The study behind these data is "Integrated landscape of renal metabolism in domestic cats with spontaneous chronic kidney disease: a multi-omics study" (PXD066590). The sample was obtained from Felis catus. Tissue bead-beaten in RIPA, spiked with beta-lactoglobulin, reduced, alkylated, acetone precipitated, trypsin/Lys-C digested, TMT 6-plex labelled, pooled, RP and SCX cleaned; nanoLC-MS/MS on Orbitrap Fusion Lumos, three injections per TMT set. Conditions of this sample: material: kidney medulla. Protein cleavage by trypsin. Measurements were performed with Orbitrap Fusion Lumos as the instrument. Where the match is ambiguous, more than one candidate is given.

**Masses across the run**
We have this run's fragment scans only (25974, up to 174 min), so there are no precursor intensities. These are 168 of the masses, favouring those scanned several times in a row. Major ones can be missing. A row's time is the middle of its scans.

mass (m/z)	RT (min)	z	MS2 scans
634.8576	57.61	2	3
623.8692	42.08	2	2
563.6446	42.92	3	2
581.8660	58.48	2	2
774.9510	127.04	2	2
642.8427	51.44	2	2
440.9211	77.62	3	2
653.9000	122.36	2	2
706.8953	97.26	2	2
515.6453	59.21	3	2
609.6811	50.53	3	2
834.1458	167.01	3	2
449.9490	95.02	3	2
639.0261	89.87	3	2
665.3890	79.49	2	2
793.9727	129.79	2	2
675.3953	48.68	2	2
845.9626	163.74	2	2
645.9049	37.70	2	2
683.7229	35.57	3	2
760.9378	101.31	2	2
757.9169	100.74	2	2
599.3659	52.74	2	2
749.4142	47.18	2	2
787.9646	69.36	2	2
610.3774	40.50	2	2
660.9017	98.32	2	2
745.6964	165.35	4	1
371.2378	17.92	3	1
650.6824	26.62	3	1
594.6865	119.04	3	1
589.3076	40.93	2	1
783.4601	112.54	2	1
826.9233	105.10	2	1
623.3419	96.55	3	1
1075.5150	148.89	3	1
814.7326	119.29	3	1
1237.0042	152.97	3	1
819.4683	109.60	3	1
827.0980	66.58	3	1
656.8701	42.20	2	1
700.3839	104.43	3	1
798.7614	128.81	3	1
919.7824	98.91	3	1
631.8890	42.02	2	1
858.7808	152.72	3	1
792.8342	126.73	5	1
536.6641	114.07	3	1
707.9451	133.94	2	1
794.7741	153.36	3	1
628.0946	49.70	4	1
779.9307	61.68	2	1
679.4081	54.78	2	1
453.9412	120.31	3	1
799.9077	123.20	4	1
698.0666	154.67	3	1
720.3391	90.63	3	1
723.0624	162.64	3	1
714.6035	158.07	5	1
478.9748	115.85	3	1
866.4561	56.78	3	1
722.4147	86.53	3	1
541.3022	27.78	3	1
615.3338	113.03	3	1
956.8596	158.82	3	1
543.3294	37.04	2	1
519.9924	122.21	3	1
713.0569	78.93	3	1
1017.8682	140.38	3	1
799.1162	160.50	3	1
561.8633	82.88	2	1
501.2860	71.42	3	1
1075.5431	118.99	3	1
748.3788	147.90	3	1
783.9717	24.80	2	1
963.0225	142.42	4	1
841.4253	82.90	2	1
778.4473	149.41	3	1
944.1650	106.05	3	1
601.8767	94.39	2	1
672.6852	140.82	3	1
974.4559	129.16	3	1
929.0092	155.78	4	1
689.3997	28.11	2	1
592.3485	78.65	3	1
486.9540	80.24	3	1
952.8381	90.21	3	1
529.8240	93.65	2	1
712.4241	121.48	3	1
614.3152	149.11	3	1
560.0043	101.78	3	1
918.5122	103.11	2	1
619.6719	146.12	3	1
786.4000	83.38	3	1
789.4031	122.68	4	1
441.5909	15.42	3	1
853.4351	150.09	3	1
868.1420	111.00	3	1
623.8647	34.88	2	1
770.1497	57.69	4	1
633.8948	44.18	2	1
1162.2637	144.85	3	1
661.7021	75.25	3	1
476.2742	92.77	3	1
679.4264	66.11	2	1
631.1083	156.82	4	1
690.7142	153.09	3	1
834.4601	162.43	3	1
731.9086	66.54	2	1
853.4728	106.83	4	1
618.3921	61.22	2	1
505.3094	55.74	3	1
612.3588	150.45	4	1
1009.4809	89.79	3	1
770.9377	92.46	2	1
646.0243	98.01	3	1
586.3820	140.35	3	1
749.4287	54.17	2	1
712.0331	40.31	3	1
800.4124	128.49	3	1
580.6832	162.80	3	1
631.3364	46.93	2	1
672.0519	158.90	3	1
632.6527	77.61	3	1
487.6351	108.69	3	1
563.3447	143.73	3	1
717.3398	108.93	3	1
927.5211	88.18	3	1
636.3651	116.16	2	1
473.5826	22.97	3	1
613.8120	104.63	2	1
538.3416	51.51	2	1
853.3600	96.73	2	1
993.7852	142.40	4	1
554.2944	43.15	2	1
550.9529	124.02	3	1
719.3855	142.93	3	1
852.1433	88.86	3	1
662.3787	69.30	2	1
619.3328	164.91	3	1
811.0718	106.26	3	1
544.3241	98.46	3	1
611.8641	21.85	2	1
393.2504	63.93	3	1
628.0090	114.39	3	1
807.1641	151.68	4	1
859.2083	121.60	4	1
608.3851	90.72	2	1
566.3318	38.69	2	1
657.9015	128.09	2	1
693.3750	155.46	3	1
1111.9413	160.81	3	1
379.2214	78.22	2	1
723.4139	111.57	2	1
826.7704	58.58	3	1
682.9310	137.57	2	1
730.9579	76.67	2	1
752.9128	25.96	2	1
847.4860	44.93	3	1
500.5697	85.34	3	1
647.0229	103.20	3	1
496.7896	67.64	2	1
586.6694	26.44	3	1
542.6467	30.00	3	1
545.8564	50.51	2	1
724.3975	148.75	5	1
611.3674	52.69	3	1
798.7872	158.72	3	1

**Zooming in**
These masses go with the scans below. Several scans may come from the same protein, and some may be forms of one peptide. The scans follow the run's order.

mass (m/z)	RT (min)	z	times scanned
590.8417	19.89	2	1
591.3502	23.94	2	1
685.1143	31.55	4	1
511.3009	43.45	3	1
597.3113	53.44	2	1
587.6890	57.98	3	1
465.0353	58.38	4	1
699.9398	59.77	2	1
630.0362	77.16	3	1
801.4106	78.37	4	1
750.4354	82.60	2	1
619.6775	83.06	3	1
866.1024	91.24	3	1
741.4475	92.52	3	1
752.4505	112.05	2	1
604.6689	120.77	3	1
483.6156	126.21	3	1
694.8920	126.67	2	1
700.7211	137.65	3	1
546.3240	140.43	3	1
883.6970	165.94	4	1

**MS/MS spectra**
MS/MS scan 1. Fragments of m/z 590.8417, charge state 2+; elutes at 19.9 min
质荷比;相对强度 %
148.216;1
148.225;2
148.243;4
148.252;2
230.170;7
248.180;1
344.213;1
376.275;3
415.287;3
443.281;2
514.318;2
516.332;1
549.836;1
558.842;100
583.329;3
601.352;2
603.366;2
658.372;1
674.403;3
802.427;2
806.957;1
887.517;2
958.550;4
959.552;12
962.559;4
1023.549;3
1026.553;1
Peaks accounted for: 376.275 (y1 +K(+229.16)), 344.213 (b2 +(+229.16)-GG), 443.281 (b3 +V), 514.318 (b4 +A), 601.352 (b5 +S), 658.372 (b6 +G), 516.332 (y3-CH4SO), 603.366 (y4-CH4SO), 674.403 (y5-CH4SO), 415.287 (a3), 558.842 (p-CH4SO(2+)), 230.170 (whole tag)
Ranked matches:
- (+229.16)-GGVASGM(+15.99)K(+229.16) [high]
From: Villin-1 (VIL1, A0ABI7YPH3)

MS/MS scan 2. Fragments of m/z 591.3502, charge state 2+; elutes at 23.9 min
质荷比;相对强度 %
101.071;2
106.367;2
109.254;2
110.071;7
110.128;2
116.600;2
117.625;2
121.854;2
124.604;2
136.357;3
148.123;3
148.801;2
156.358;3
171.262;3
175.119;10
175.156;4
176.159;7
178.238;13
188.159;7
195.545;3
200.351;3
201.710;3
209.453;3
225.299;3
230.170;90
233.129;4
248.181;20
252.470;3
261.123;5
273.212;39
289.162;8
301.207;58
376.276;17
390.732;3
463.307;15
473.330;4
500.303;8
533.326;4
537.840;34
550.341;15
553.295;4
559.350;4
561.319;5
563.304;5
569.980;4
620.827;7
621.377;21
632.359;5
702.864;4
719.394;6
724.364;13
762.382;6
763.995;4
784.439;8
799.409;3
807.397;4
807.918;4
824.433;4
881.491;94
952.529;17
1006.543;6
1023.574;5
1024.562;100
Peaks accounted for: 376.276 (y1 +K(+229.16)), 463.307 (y2 +S), 550.341 (y3 +S), 621.377 (y4 +A), 784.439 (y5 +Y), 881.491 (y6 +P), 301.207 (b1 +(+229.16)-A), 561.319 (b3 +PY), 632.359 (b4 +A), 719.394 (b5 +S), 273.212 (a1), 533.326 (a3), 230.170 (whole tag)
Ranked matches:
- (+229.16)-APYASSK(+229.16) [very high]
From: Villin-1 (VIL1, A0ABI7YPH3)

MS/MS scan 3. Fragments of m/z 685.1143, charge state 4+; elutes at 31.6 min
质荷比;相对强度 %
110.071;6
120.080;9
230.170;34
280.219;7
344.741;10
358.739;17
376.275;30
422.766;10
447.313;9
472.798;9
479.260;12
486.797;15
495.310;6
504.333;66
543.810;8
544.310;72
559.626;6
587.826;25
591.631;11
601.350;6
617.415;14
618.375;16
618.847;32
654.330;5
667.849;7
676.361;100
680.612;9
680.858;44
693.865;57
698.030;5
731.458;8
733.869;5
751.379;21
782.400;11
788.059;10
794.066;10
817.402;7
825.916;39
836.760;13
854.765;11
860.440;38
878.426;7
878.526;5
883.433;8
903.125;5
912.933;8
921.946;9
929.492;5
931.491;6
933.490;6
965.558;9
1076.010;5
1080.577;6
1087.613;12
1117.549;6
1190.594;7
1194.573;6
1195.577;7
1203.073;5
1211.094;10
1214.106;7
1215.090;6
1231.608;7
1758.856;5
Peaks accounted for: 376.275 (y1 +K(+229.16)), 504.333 (y2 +Q), 618.375 (y3 +N), 731.458 (y4 +L), 878.526 (y5 +F), 965.558 (y6 +S), 1080.577 (y7 +D), 618.847 (y8(2+) +R), 676.361 (y9(2+) +D), 733.869 (y10(2+) +D), 782.400 (y11(2+) +P), 825.916 (y12(2+) +S), 883.433 (y13(2+) +D), 1076.010 (y16(2+) +EQQ), 358.739 (b2(2+) +(+229.16)-K(+229.16)E), 422.766 (b3(2+) +Q), 486.797 (b4(2+) +Q), 1087.613 (b5 +D), 544.310 (b5(2+)), 587.826 (b6(2+) +S), 693.865 (b8(2+) +PD), 751.379 (b9(2+) +D), 591.631 (b11(3+) +RD), 1117.549 (b15(2+)), 788.059 (b16(3+) +Q), 601.350 (y3-NH3), 667.849 (y9-NH3(2+)), 817.402 (y12-NH3(2+)), 878.426 (b11-NH3(2+)), 921.946 (b12-NH3(2+)), 680.612 (p-H2O(4+)), 680.858 (p-NH3(4+)), 120.080 (imm F), 230.170 (whole tag)
Ranked matches:
- (+229.16)-K(+229.16)EQQDSPDDRDSFLNQK(+229.16) [very high]
From: Serpin domain-containing protein (SERPINF2, A0ABI8AJH7)

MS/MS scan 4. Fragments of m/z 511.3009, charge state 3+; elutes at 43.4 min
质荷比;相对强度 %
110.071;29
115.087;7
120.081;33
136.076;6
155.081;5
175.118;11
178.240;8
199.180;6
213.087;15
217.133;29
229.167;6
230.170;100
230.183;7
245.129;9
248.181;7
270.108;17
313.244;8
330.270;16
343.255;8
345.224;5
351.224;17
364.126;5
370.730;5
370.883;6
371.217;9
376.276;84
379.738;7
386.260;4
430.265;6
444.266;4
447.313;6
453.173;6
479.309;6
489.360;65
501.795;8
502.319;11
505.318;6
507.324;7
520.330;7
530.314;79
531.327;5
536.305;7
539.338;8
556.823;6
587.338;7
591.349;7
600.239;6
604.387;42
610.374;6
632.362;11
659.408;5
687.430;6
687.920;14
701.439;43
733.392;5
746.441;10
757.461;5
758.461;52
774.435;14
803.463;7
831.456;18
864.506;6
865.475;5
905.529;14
Peaks accounted for: 376.276 (y1 +K(+229.16)), 489.360 (y2 +L), 604.387 (y3 +D), 701.439 (y4 +P), 351.224 (y4(2+)), 758.461 (y5 +G), 379.738 (y5(2+)), 905.529 (y6 +F), 501.795 (y7(2+) +P), 530.314 (b3 +GDK(+229.16)), 774.435 (b5 +PF), 831.456 (b6 +G), 370.730 (y5-H2O(2+)), 371.217 (y5-NH3(2+)), 444.266 (y6-H2O(2+)), 502.319 (a3), 746.441 (a5), 803.463 (a6), 155.081 (GP internal), 213.087 (PD internal), 217.133 (PF-CO internal), 245.129 (PF internal), 270.108 (GPD internal), 659.408 (K(+229.16)PFG internal), 120.081 (imm F), 230.170 (whole tag)
Ranked matches:
- GDK(+229.16)PFGPDLK(+229.16) [very high]
From: Serpin domain-containing protein (SERPINF2, A0ABI8AJH7)

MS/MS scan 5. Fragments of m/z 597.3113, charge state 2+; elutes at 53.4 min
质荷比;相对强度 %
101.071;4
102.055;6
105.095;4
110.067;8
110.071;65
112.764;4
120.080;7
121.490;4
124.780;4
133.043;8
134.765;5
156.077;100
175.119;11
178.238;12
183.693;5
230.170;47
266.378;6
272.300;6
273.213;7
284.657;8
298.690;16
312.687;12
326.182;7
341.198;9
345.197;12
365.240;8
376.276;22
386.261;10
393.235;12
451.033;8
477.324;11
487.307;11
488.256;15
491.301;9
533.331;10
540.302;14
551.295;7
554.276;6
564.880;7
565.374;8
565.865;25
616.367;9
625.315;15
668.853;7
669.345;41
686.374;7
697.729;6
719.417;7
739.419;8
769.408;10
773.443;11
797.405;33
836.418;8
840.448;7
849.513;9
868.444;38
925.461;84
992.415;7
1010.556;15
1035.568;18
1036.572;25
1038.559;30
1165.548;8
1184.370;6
Peaks accounted for: 156.077 (y1 +H), 326.182 (y3 +GL), 393.235 (b1 +(+229.16)-Y), 540.302 (b2 +F), 669.345 (b3 +E), 797.405 (b4 +Q), 868.444 (b5 +A), 925.461 (b6 +G), 365.240 (a1), 769.408 (a4), 840.448 (a5), 101.071 (imm Q), 102.055 (imm E), 110.071 (imm H), 120.080 (imm F), 230.170 (whole tag)
Ranked matches:
- (+229.16)-YFEQAGLH [very high]
From: EF-hand domain-containing protein (S100P, A0ABI7YZV3)

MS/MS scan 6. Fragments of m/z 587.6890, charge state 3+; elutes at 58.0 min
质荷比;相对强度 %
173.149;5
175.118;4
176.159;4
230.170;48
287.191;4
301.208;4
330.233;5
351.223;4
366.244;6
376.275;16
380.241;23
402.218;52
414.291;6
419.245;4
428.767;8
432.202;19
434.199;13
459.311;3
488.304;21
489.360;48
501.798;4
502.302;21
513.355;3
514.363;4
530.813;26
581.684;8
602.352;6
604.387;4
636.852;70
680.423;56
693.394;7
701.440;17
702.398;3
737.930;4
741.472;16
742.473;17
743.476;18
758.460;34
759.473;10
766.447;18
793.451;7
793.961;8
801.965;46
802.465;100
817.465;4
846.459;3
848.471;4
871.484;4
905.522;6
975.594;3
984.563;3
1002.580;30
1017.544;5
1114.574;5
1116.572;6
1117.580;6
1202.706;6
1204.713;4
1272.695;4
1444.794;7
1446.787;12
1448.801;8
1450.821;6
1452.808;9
Against scan 4, this peptide measures about 229.16 Da heavier. Recurring here: scan 4's y1, y2, y3, y4, y4(2+), y5, y6 and y7(2+). Shifted by that mass: that scan's b3 to 759.473.
Peaks accounted for: 376.275 (y1 +K(+229.16)), 489.360 (y2 +L), 604.387 (y3 +D), 701.440 (y4 +P), 351.223 (y4(2+)), 758.460 (y5 +G), 905.522 (y6 +F), 1002.580 (y7 +P), 501.798 (y7(2+)), 680.423 (y8(2+) +K(+229.16)), 737.930 (y9(2+) +D), 287.191 (b1 +(+229.16)-G), 402.218 (b2 +D), 759.473 (b3 +K(+229.16)), 380.241 (b3(2+)), 428.767 (b4(2+) +P), 502.302 (b5(2+) +F), 530.813 (b6(2+) +G), 1272.695 (b8 +PD), 636.852 (b8(2+)), 693.394 (b9(2+) +L), 984.563 (y7-H2O), 741.472 (b3-H2O), 581.684 (p-H2O(3+)), 230.170 (whole tag)
Ranked matches:
- (+229.16)-GDK(+229.16)PFGPDLK(+229.16) [very high]
From: Serpin domain-containing protein (SERPINF2, A0ABI8AJH7)

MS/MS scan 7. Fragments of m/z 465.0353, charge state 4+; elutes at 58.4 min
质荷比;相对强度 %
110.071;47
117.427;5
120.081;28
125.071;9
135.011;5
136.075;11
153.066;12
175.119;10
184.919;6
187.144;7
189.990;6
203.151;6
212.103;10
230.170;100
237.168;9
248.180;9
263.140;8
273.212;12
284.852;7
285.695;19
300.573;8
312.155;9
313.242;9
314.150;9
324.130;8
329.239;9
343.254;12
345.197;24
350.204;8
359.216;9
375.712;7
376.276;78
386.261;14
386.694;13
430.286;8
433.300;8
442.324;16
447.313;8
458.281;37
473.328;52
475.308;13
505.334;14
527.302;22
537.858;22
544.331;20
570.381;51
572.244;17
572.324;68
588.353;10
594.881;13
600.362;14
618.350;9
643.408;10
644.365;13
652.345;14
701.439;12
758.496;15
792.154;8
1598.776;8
Peaks accounted for: 376.276 (y1 +K(+229.16)), 473.328 (y2 +P), 237.168 (y2(2+)), 570.381 (y3 +P), 285.695 (y3(2+)), 537.858 (y5(2+) +FK(+229.16)), 594.881 (y6(2+) +N), 643.408 (y7(2+) +P), 345.197 (b1 +(+229.16)-D), 458.281 (b2 +L), 572.324 (b3 +N), 652.345 (b4-NH3), 430.286 (a2), 544.331 (a3), 212.103 (NP internal), 505.334 (FK(+229.16) internal), 120.081 (imm F), 230.170 (whole tag)
Ranked matches:
- (+229.16)-DLNPNFK(+229.16)PPK(+229.16) [very high]
From: Asparagine--tRNA ligase, cytoplasmic (NARS1, A0ABI7YM19)

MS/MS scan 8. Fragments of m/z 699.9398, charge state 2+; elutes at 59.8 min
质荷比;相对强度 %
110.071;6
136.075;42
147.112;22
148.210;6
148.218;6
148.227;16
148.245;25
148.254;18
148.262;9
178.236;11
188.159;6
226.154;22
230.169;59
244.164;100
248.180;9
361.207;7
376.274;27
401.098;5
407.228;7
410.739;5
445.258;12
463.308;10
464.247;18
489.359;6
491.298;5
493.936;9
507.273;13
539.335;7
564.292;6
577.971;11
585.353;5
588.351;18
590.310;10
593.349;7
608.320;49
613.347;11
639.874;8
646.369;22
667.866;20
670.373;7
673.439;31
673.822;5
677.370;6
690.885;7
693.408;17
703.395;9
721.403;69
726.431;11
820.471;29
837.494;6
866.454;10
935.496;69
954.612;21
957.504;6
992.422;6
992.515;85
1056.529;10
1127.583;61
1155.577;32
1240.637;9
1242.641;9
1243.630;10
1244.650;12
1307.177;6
Peaks accounted for: 376.274 (y1 +K(+229.16)), 463.308 (y2 +S), 673.439 (y4 +PI), 954.612 (y7 +PAL), 445.258 (b2 +(+229.16)-SQ), 613.347 (b4 +PA), 726.431 (b5 +L), 585.353 (a4), 230.169 (whole tag)
Ranked matches:
- (+229.16)-SQPALPISK(+229.16) [high]
From: Lymphocyte specific protein 1 (LSP1, A0ABI7W3R6)

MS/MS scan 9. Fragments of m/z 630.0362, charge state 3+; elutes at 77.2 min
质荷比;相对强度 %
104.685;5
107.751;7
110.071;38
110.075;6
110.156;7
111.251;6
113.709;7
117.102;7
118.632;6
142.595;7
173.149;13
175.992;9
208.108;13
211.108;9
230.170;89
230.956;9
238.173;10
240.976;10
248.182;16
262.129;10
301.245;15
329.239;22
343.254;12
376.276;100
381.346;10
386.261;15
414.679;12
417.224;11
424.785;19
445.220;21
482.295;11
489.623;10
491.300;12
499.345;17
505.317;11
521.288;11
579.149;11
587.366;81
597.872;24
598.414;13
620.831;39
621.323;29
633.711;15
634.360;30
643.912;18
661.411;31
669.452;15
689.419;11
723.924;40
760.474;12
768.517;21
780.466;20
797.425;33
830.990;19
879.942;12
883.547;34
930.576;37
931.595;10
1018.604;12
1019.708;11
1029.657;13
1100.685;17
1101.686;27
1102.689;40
Peaks accounted for: no ion series assigned
Ranked matches: unknown

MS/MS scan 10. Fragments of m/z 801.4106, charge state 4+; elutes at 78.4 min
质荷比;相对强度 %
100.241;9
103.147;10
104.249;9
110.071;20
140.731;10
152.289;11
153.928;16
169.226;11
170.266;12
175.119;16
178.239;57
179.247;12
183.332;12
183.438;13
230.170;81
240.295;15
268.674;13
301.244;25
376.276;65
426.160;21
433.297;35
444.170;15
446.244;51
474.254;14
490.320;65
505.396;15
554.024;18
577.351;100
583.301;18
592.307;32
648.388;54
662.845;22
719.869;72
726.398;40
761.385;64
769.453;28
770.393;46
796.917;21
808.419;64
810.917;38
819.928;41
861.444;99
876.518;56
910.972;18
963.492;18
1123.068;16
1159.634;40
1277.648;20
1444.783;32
Peaks accounted for: 376.276 (y1 +K(+229.16)), 433.297 (y2 +G), 490.320 (y3 +G), 577.351 (y4 +S), 648.388 (y5 +A), 808.419 (y6 +C(+57.02)), 1277.648 (y11), 446.244 (b2 +(+229.16)-TN(+0.98)), 583.301 (b3 +H), 662.845 (b10(2+)), 719.869 (b11(2+) +N), 770.393 (b12(2+) +T), 819.928 (b13(2+) +V), 963.492 (b16(2+) +TVS), 761.385 (b20(3+)), 810.917 (b13-H2O(2+)), 861.444 (b14-H2O(2+)), 910.972 (b15-H2O(2+)), 796.917 (p-H2O(4+)), 110.071 (imm H), 230.170 (whole tag)
Ranked matches:
- (+229.16)-TN(+0.98)HIGHTGYLNTVTVSPDGSLC(+57.02)ASGGK(+229.16) [very high]
From: Small ribosomal subunit protein RACK1 (RACK1, A0ABI7Z9T3)

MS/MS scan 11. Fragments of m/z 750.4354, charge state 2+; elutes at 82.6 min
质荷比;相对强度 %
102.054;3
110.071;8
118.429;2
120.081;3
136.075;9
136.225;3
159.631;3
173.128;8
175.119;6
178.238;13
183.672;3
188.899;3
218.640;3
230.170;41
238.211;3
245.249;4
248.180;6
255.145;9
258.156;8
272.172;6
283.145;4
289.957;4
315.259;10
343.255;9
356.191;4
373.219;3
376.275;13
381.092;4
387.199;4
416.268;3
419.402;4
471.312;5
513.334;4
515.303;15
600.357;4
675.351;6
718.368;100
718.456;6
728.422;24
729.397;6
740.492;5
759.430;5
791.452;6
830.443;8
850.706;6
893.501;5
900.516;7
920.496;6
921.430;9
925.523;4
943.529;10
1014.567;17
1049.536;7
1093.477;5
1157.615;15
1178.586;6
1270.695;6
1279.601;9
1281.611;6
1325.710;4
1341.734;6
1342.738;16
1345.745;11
Peaks accounted for: 175.119 (y1 +R), 272.172 (y2 +P), 373.219 (y3 +T), 900.516 (y8), 1157.615 (y10 +QE), 343.255 (b1 +(+229.16)-L), 471.312 (b2 +Q), 600.357 (b3 +E), 729.397 (b4 +E), 830.443 (b5 +T), 943.529 (b6 +L), 1014.567 (b7 +A), 255.145 (y2-NH3), 356.191 (y3-NH3), 925.523 (b6-H2O), 315.259 (a1), 102.054 (imm E), 230.170 (whole tag)
Ranked matches:
- (+229.16)-LQEETLAITPR [very high]
From: Villin-1 (VIL1, A0ABI7YPH3)

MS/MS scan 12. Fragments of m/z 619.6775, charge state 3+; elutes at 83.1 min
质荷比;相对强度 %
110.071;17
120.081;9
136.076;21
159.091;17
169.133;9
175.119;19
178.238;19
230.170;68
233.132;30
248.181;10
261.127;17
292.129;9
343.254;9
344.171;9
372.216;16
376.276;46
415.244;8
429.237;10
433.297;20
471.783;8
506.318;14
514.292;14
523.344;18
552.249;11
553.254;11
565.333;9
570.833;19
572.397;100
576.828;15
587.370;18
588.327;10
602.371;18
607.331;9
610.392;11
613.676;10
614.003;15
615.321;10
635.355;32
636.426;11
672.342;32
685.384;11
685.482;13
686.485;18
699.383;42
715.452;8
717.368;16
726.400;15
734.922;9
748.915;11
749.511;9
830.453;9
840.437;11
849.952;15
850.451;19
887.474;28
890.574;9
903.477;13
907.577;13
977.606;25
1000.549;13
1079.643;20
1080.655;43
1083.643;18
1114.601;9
Peaks accounted for: 175.119 (y1 +R), 588.327 (y4 +QVW), 717.368 (y5 +E), 830.453 (y6 +L), 887.474 (y7 +G), 1000.549 (y8 +L), 1114.601 (y9 +N), 372.216 (b4(2+)), 429.237 (b5(2+) +N), 514.292 (b7(2+) +LG), 570.833 (b8(2+) +L), 635.355 (b9(2+) +E), 699.383 (b10(2+) +Q), 748.915 (b11(2+) +V), 344.171 (y2-NH3), 726.400 (b4-NH3), 840.437 (b5-NH3), 613.676 (p-H2O(3+)), 614.003 (p-NH3(3+)), 159.091 (imm W), 230.170 (whole tag)
Ranked matches:
- (+229.16)-VREENLGLEQVWR [very high]
From: Lysosomal alpha-mannosidase (MAN2B1, O46432)

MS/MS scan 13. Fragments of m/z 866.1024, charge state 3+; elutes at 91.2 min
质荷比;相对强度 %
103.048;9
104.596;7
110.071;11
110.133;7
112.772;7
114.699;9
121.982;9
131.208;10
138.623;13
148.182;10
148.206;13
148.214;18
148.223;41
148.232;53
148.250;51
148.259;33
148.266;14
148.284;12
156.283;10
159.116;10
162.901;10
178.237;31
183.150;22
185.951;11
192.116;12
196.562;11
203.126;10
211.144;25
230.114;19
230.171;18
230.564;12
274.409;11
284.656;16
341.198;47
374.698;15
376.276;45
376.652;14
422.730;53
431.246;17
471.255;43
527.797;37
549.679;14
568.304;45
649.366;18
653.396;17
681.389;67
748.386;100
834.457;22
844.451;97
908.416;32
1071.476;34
Peaks accounted for: 376.276 (y1 +K(+229.16)), 748.386 (y4 +PC(+57.02)D), 374.698 (y4(2+)), 908.416 (y5 +C(+57.02)), 1071.476 (y6 +Y), 431.246 (b2 +(+229.16)-NS), 568.304 (b3 +H), 284.656 (b3(2+)), 681.389 (b4 +L), 341.198 (b4(2+)), 844.451 (b5 +Y), 422.730 (b5(2+)), 471.255 (b6(2+) +P), 527.797 (b7(2+) +L), 653.396 (a4), 183.150 (PL-CO internal), 211.144 (PL internal), 230.114 (TQ internal), 110.071 (imm H), 230.171 (whole tag)
Ranked matches:
- (+229.16)-NSHLYPLIETQYC(+57.02)PC(+57.02)DK(+229.16) [very high]
From: Thrombospondin type 1 domain containing 7A (THSD7A, A0ABI7W173)

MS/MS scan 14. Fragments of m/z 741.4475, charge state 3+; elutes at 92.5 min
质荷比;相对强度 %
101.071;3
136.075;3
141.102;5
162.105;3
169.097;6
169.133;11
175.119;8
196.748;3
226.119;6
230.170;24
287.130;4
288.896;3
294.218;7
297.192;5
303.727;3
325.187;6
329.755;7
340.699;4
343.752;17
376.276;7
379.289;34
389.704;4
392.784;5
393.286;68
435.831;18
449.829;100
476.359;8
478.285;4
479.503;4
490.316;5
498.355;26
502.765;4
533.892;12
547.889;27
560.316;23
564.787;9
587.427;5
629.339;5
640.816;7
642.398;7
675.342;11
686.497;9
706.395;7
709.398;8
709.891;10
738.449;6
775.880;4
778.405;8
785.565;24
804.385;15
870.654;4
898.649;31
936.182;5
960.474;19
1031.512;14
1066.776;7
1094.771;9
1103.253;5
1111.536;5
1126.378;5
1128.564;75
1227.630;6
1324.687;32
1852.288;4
Peaks accounted for: 175.119 (y1 +R), 560.316 (y5), 675.342 (y6 +D), 804.385 (y7 +E), 960.474 (y9 +GV), 1031.512 (y10 +A), 1128.564 (y11 +P), 564.787 (y11(2+)), 1227.630 (y12 +V), 1324.687 (y13 +P), 587.427 (b1 +(+229.16)-K(+229.16)), 294.218 (b1(2+)), 686.497 (b2 +V), 343.752 (b2(2+)), 785.565 (b3 +V), 393.286 (b3(2+)), 898.649 (b4 +I), 449.829 (b4(2+)), 498.355 (b5(2+) +P), 1094.771 (b6 +V), 547.889 (b6(2+)), 1111.536 (y11-NH3), 870.654 (a4), 1066.776 (a6), 141.102 (PA-CO internal), 169.097 (PA internal), 226.119 (PAG internal), 325.187 (VPAG internal), 101.071 (imm Q), 230.170 (whole tag)
Ranked matches:
- (+229.16)-K(+229.16)VVIPVPAGVEDGQTVR [very high]
From: DnaJ heat shock protein family (Hsp40) member A3 (DNAJA3, A0ABI7WH61)

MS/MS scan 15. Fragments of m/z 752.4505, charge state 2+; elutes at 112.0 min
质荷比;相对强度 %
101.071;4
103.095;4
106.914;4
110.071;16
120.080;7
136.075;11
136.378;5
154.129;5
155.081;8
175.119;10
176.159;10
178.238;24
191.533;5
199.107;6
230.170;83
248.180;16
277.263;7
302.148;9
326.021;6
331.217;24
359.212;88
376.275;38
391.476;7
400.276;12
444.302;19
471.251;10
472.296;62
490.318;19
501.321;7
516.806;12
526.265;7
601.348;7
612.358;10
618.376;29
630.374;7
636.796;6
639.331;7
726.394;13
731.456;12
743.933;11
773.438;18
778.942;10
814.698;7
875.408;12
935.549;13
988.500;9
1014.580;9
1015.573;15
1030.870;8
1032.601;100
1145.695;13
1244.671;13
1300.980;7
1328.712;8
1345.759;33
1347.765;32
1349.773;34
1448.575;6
Peaks accounted for: 376.275 (y1 +K(+229.16)), 490.318 (y2 +N), 618.376 (y3 +Q), 731.456 (y4 +L), 935.549 (y6 +GF), 1032.601 (y7 +P), 516.806 (y7(2+)), 1145.695 (y8 +L), 359.212 (b1 +(+229.16)-E), 472.296 (b2 +L), 773.438 (b5 +PGF), 1014.580 (b7 +LQ), 601.348 (y3-NH3), 1015.573 (y7-NH3), 331.217 (a1), 444.302 (a2), 743.933 (p-NH3(2+)), 155.081 (PG internal), 302.148 (PGF internal), 101.071 (imm Q), 120.080 (imm F), 230.170 (whole tag)
Ranked matches:
- (+229.16)-ELPGFLQNK(+229.16) [very high]
From: EF-hand domain-containing protein (S100P, A0ABI7YZV3)

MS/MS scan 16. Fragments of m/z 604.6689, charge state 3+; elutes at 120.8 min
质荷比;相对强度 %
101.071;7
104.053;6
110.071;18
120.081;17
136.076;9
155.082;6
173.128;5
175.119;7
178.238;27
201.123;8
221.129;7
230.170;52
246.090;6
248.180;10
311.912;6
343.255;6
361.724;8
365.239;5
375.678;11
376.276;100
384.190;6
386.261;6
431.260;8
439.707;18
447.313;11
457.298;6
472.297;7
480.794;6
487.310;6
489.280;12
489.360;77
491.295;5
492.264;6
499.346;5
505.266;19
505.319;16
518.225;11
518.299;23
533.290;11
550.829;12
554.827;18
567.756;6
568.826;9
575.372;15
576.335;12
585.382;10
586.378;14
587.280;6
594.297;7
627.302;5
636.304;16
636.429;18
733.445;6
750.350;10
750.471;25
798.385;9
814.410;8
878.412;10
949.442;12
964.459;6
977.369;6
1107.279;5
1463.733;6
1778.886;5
Peaks accounted for: 376.276 (y1 +K(+229.16)), 489.360 (y2 +I), 636.429 (y3 +F), 750.471 (y4 +N), 505.266 (b3 +(+229.16)-M(+15.99)GA), 636.304 (b4 +M), 750.350 (b5 +N), 878.412 (b6 +Q), 949.442 (b7 +A), 733.445 (y4-NH3), 814.410 (b6-CH4SO), 101.071 (imm Q), 104.053 (imm M), 120.081 (imm F), 230.170 (whole tag)
Ranked matches:
- (+229.16)-M(+15.99)GAMNQALNFIK(+229.16) [very high]
From: Villin-1 (VIL1, A0ABI7YPH3)

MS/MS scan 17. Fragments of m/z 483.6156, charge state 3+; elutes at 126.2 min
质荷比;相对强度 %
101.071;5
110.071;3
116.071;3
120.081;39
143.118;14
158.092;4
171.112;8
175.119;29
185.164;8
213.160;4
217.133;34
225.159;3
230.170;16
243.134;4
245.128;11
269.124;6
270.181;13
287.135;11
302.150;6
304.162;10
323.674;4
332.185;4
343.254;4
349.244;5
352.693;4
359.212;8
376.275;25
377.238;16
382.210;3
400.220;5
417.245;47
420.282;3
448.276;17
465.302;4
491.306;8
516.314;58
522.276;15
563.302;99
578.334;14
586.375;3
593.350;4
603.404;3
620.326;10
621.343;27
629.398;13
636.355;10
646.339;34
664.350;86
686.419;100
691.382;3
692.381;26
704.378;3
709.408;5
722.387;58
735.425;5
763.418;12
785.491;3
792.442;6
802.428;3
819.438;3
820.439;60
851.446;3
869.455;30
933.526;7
Peaks accounted for: 175.119 (y1 +R), 304.162 (y2 +E), 417.245 (y3 +I), 516.314 (y4 +V), 629.398 (y5 +L), 686.419 (y6 +G), 785.491 (y7 +V), 377.238 (b1 +(+229.16)-F), 448.276 (b2 +A), 563.302 (b3 +D), 664.350 (b4 +T), 763.418 (b5 +V), 820.439 (b6 +G), 933.526 (b7 +L), 158.092 (y1-NH3), 287.135 (y2-NH3), 400.220 (y3-NH3), 646.339 (b4-H2O), 802.428 (b6-H2O), 349.244 (a1), 420.282 (a2), 636.355 (a4), 735.425 (a5), 792.442 (a6), 143.118 (GL-CO internal), 171.112 (GL internal), 185.164 (LV-CO internal), 213.160 (LV internal), 243.134 (IE internal), 270.181 (VGL internal), 120.081 (imm F), 230.170 (whole tag)
Ranked matches:
- (+229.16)-FADTVGLVIER [very high]
From: 3-hydroxyanthranilate 3,4-dioxygenase (HAAO, A0ABI7XLV2)

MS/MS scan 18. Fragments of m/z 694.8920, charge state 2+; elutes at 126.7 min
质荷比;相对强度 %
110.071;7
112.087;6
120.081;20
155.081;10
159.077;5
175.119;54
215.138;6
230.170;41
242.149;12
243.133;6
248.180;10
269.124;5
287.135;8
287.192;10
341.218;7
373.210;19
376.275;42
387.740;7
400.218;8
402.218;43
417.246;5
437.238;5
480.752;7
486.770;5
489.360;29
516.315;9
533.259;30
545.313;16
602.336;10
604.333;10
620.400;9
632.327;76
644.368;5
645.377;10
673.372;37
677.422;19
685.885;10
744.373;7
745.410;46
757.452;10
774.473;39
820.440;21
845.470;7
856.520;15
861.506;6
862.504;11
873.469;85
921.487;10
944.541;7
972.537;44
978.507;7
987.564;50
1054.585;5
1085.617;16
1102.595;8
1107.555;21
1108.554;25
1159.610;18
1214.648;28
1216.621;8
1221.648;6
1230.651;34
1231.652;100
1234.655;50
Peaks accounted for: 175.119 (y1 +R), 417.246 (y3 +LE), 516.315 (y4 +V), 644.368 (y5 +Q), 757.452 (y6 +L), 856.520 (y7 +V), 987.564 (y8 +M), 1102.595 (y9 +D), 287.192 (b1 +(+229.16)-G), 402.218 (b2 +D), 533.259 (b3 +M), 632.327 (b4 +V), 745.410 (b5 +L), 873.469 (b6 +Q), 972.537 (b7 +V), 1085.617 (b8 +L), 287.135 (y2-NH3), 400.218 (y3-NH3), 604.333 (a4), 845.470 (a6), 944.541 (a7), 685.885 (p-H2O(2+)), 215.138 (LE-CO internal), 242.149 (LQ internal), 243.133 (LE internal), 341.218 (VLQ internal), 112.087 (imm R-NH3), 230.170 (whole tag)
Ranked matches:
- (+229.16)-GDMVLQVLER [very high]
From: 3-hydroxyanthranilate 3,4-dioxygenase (HAAO, A0ABI7XLV2)

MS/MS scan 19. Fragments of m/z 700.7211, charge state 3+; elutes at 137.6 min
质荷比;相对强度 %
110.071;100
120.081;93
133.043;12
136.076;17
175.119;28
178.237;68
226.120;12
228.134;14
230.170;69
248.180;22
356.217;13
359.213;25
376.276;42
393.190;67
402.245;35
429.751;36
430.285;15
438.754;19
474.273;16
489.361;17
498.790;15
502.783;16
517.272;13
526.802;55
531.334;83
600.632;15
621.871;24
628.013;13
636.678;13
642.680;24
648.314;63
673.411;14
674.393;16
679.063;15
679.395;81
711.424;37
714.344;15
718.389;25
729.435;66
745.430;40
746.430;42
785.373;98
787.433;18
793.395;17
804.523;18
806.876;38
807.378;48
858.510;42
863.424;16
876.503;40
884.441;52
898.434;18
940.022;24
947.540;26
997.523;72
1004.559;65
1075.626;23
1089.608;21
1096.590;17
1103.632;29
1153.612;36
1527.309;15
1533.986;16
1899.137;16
Peaks accounted for: 175.119 (y1 +R), 402.245 (y3 +NL), 517.272 (y4 +D), 648.314 (y5 +M), 785.373 (y6 +H), 393.190 (y6(2+)), 884.441 (y7 +V), 997.523 (y8 +L), 1096.590 (y9 +V), 1153.612 (y10 +G), 430.285 (b2 +(+229.16)-SL), 531.334 (b3 +T), 729.435 (b5 +PT), 876.503 (b6 +F), 947.540 (b7 +A), 1004.559 (b8 +G), 1103.632 (b9 +V), 711.424 (b5-H2O), 228.134 (NL internal), 110.071 (imm H), 120.081 (imm F), 230.170 (whole tag)
Ranked matches:
- (+229.16)-SLTPTFAGVLVHMDNLR [very high]
From: Hexose-6-phosphate dehydrogenase/glucose 1-dehydrogenase (H6PD, A0ABI8AH70)

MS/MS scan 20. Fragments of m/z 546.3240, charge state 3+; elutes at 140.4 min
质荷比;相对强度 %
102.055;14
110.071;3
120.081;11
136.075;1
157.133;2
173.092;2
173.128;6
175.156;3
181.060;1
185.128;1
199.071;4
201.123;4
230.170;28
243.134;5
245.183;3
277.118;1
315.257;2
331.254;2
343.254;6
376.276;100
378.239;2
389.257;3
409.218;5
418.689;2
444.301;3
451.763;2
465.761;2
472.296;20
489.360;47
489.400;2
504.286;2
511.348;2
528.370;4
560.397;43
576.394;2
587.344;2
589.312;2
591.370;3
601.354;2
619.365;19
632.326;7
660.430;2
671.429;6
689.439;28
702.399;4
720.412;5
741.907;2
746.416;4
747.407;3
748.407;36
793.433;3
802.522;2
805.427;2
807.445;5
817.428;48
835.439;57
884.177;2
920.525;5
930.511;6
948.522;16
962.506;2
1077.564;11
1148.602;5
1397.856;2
Peaks accounted for: 376.276 (y1 +K(+229.16)), 489.360 (y2 +L), 245.183 (y2(2+)), 560.397 (y3 +A), 689.439 (y4 +E), 802.522 (y5 +L), 343.254 (b1 +(+229.16)-L), 472.296 (b2 +E), 619.365 (b3 +F), 748.407 (b4 +E), 835.439 (b5 +S), 948.522 (b6 +L), 1077.564 (b7 +E), 1148.602 (b8 +A), 671.429 (y4-H2O), 601.354 (b3-H2O), 817.428 (b5-H2O), 930.511 (b6-H2O), 315.257 (a1), 444.301 (a2), 591.370 (a3), 720.412 (a4), 807.445 (a5), 920.525 (a6), 157.133 (AL-CO internal), 173.128 (SL-CO internal), 185.128 (AL internal), 201.123 (SL internal), 243.134 (LE internal), 277.118 (EF internal), 102.055 (imm E), 120.081 (imm F), 230.170 (whole tag)
Ranked matches:
- (+229.16)-LEFESLEALK(+229.16) [very high]
From: Anoctamin (ANO10, A0ABI7WDH8)

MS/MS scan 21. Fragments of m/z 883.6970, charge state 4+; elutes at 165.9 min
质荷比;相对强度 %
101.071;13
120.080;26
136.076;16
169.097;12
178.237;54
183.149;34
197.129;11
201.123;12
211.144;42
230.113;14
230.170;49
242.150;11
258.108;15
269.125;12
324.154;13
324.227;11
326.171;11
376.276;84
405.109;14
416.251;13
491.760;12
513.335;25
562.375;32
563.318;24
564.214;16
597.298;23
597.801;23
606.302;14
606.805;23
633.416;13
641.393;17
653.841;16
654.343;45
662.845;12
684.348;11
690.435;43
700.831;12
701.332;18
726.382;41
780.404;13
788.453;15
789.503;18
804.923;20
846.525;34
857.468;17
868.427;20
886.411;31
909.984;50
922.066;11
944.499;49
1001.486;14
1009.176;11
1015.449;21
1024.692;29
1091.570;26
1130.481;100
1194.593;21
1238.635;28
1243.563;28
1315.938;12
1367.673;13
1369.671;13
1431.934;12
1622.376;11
Peaks accounted for: 376.276 (y1 +K(+229.16)), 513.335 (y2 +H), 641.393 (y3 +Q), 857.468 (y5 +SE), 944.499 (y6 +S), 1091.570 (y7 +F), 1238.635 (y8 +F), 1367.673 (y9 +E), 684.348 (y9(2+)), 909.984 (y13(2+)), 416.251 (b1 +(+229.16)-W), 563.318 (b2 +F), 726.382 (b3 +Y), 886.411 (b4 +C(+57.02)), 1015.449 (b5 +E), 1130.481 (b6 +D), 1243.563 (b7 +L), 169.097 (AP internal), 183.149 (PI-CO internal), 211.144 (PI internal), 230.113 (TQ internal), 242.150 (QL internal), 258.108 (QE internal), 324.227 (PII internal), 405.109 (C(+57.02)ED internal), 101.071 (imm Q), 120.080 (imm F), 136.076 (imm Y), 230.170 (whole tag)
Ranked matches:
- (+229.16)-WFYC(+57.02)EDLGTQLAPIIQEFFSSEQHK(+229.16) [very high]
From: 3-hydroxyanthranilate 3,4-dioxygenase (HAAO, A0ABI7XLV2)

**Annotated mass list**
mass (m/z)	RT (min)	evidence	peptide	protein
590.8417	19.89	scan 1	(+229.16)-GGVASGM(+15.99)K(+229.16)	VIL1
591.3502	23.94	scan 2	(+229.16)-APYASSK(+229.16)	VIL1
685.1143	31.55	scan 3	(+229.16)-K(+229.16)EQQDSPDDRDSFLNQK(+229.16)	SERPINF2
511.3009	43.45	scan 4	GDK(+229.16)PFGPDLK(+229.16)	SERPINF2
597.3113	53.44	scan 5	(+229.16)-YFEQAGLH	S100P
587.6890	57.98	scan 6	(+229.16)-GDK(+229.16)PFGPDLK(+229.16)	SERPINF2
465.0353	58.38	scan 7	(+229.16)-DLNPNFK(+229.16)PPK(+229.16)	NARS1
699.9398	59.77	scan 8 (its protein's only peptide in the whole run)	(+229.16)-SQPALPISK(+229.16)	LSP1 (rests on one peptide)
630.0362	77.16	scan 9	unassigned	-
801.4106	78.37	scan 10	(+229.16)-TN(+0.98)HIGHTGYLNTVTVSPDGSLC(+57.02)ASGGK(+229.16)	RACK1
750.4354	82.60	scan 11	(+229.16)-LQEETLAITPR	VIL1
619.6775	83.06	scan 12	(+229.16)-VREENLGLEQVWR	MAN2B1
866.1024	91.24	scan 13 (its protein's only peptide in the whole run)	(+229.16)-NSHLYPLIETQYC(+57.02)PC(+57.02)DK(+229.16)	THSD7A (rests on one peptide)
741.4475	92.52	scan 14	(+229.16)-K(+229.16)VVIPVPAGVEDGQTVR	DNAJA3
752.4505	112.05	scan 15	(+229.16)-ELPGFLQNK(+229.16)	S100P
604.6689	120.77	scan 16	(+229.16)-M(+15.99)GAMNQALNFIK(+229.16)	VIL1
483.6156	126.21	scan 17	(+229.16)-FADTVGLVIER	HAAO
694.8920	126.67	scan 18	(+229.16)-GDMVLQVLER	HAAO
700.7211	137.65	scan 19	(+229.16)-SLTPTFAGVLVHMDNLR	H6PD
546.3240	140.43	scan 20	(+229.16)-LEFESLEALK(+229.16)	ANO10
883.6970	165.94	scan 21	(+229.16)-WFYC(+57.02)EDLGTQLAPIIQEFFSSEQHK(+229.16)	HAAO

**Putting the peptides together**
- Scans 1, 2, 11 and 16: 4 peptides of Villin-1 (VIL1, A0ABI7YPH3). These scans cover residues 120-127, 309-320, 602-608 and 610-620 of its 827 residues.
- Scans 3, 4 and 6: 2 peptides of Serpin domain-containing protein (SERPINF2, A0ABI8AJH7). These scans cover residues 453-469 and 474-483 of its 499 residues.
- Scans 5 and 15: 2 peptides of EF-hand domain-containing protein (S100P, A0ABI7YZV3). These scans cover residues 40-48 and 88-95 of its 95 residues.
- Scans 17, 18 and 21: 3 peptides of 3-hydroxyanthranilate 3,4-dioxygenase (HAAO, A0ABI7XLV2). These scans cover residues 60-69, 96-106 and 131-155 of its 261 residues.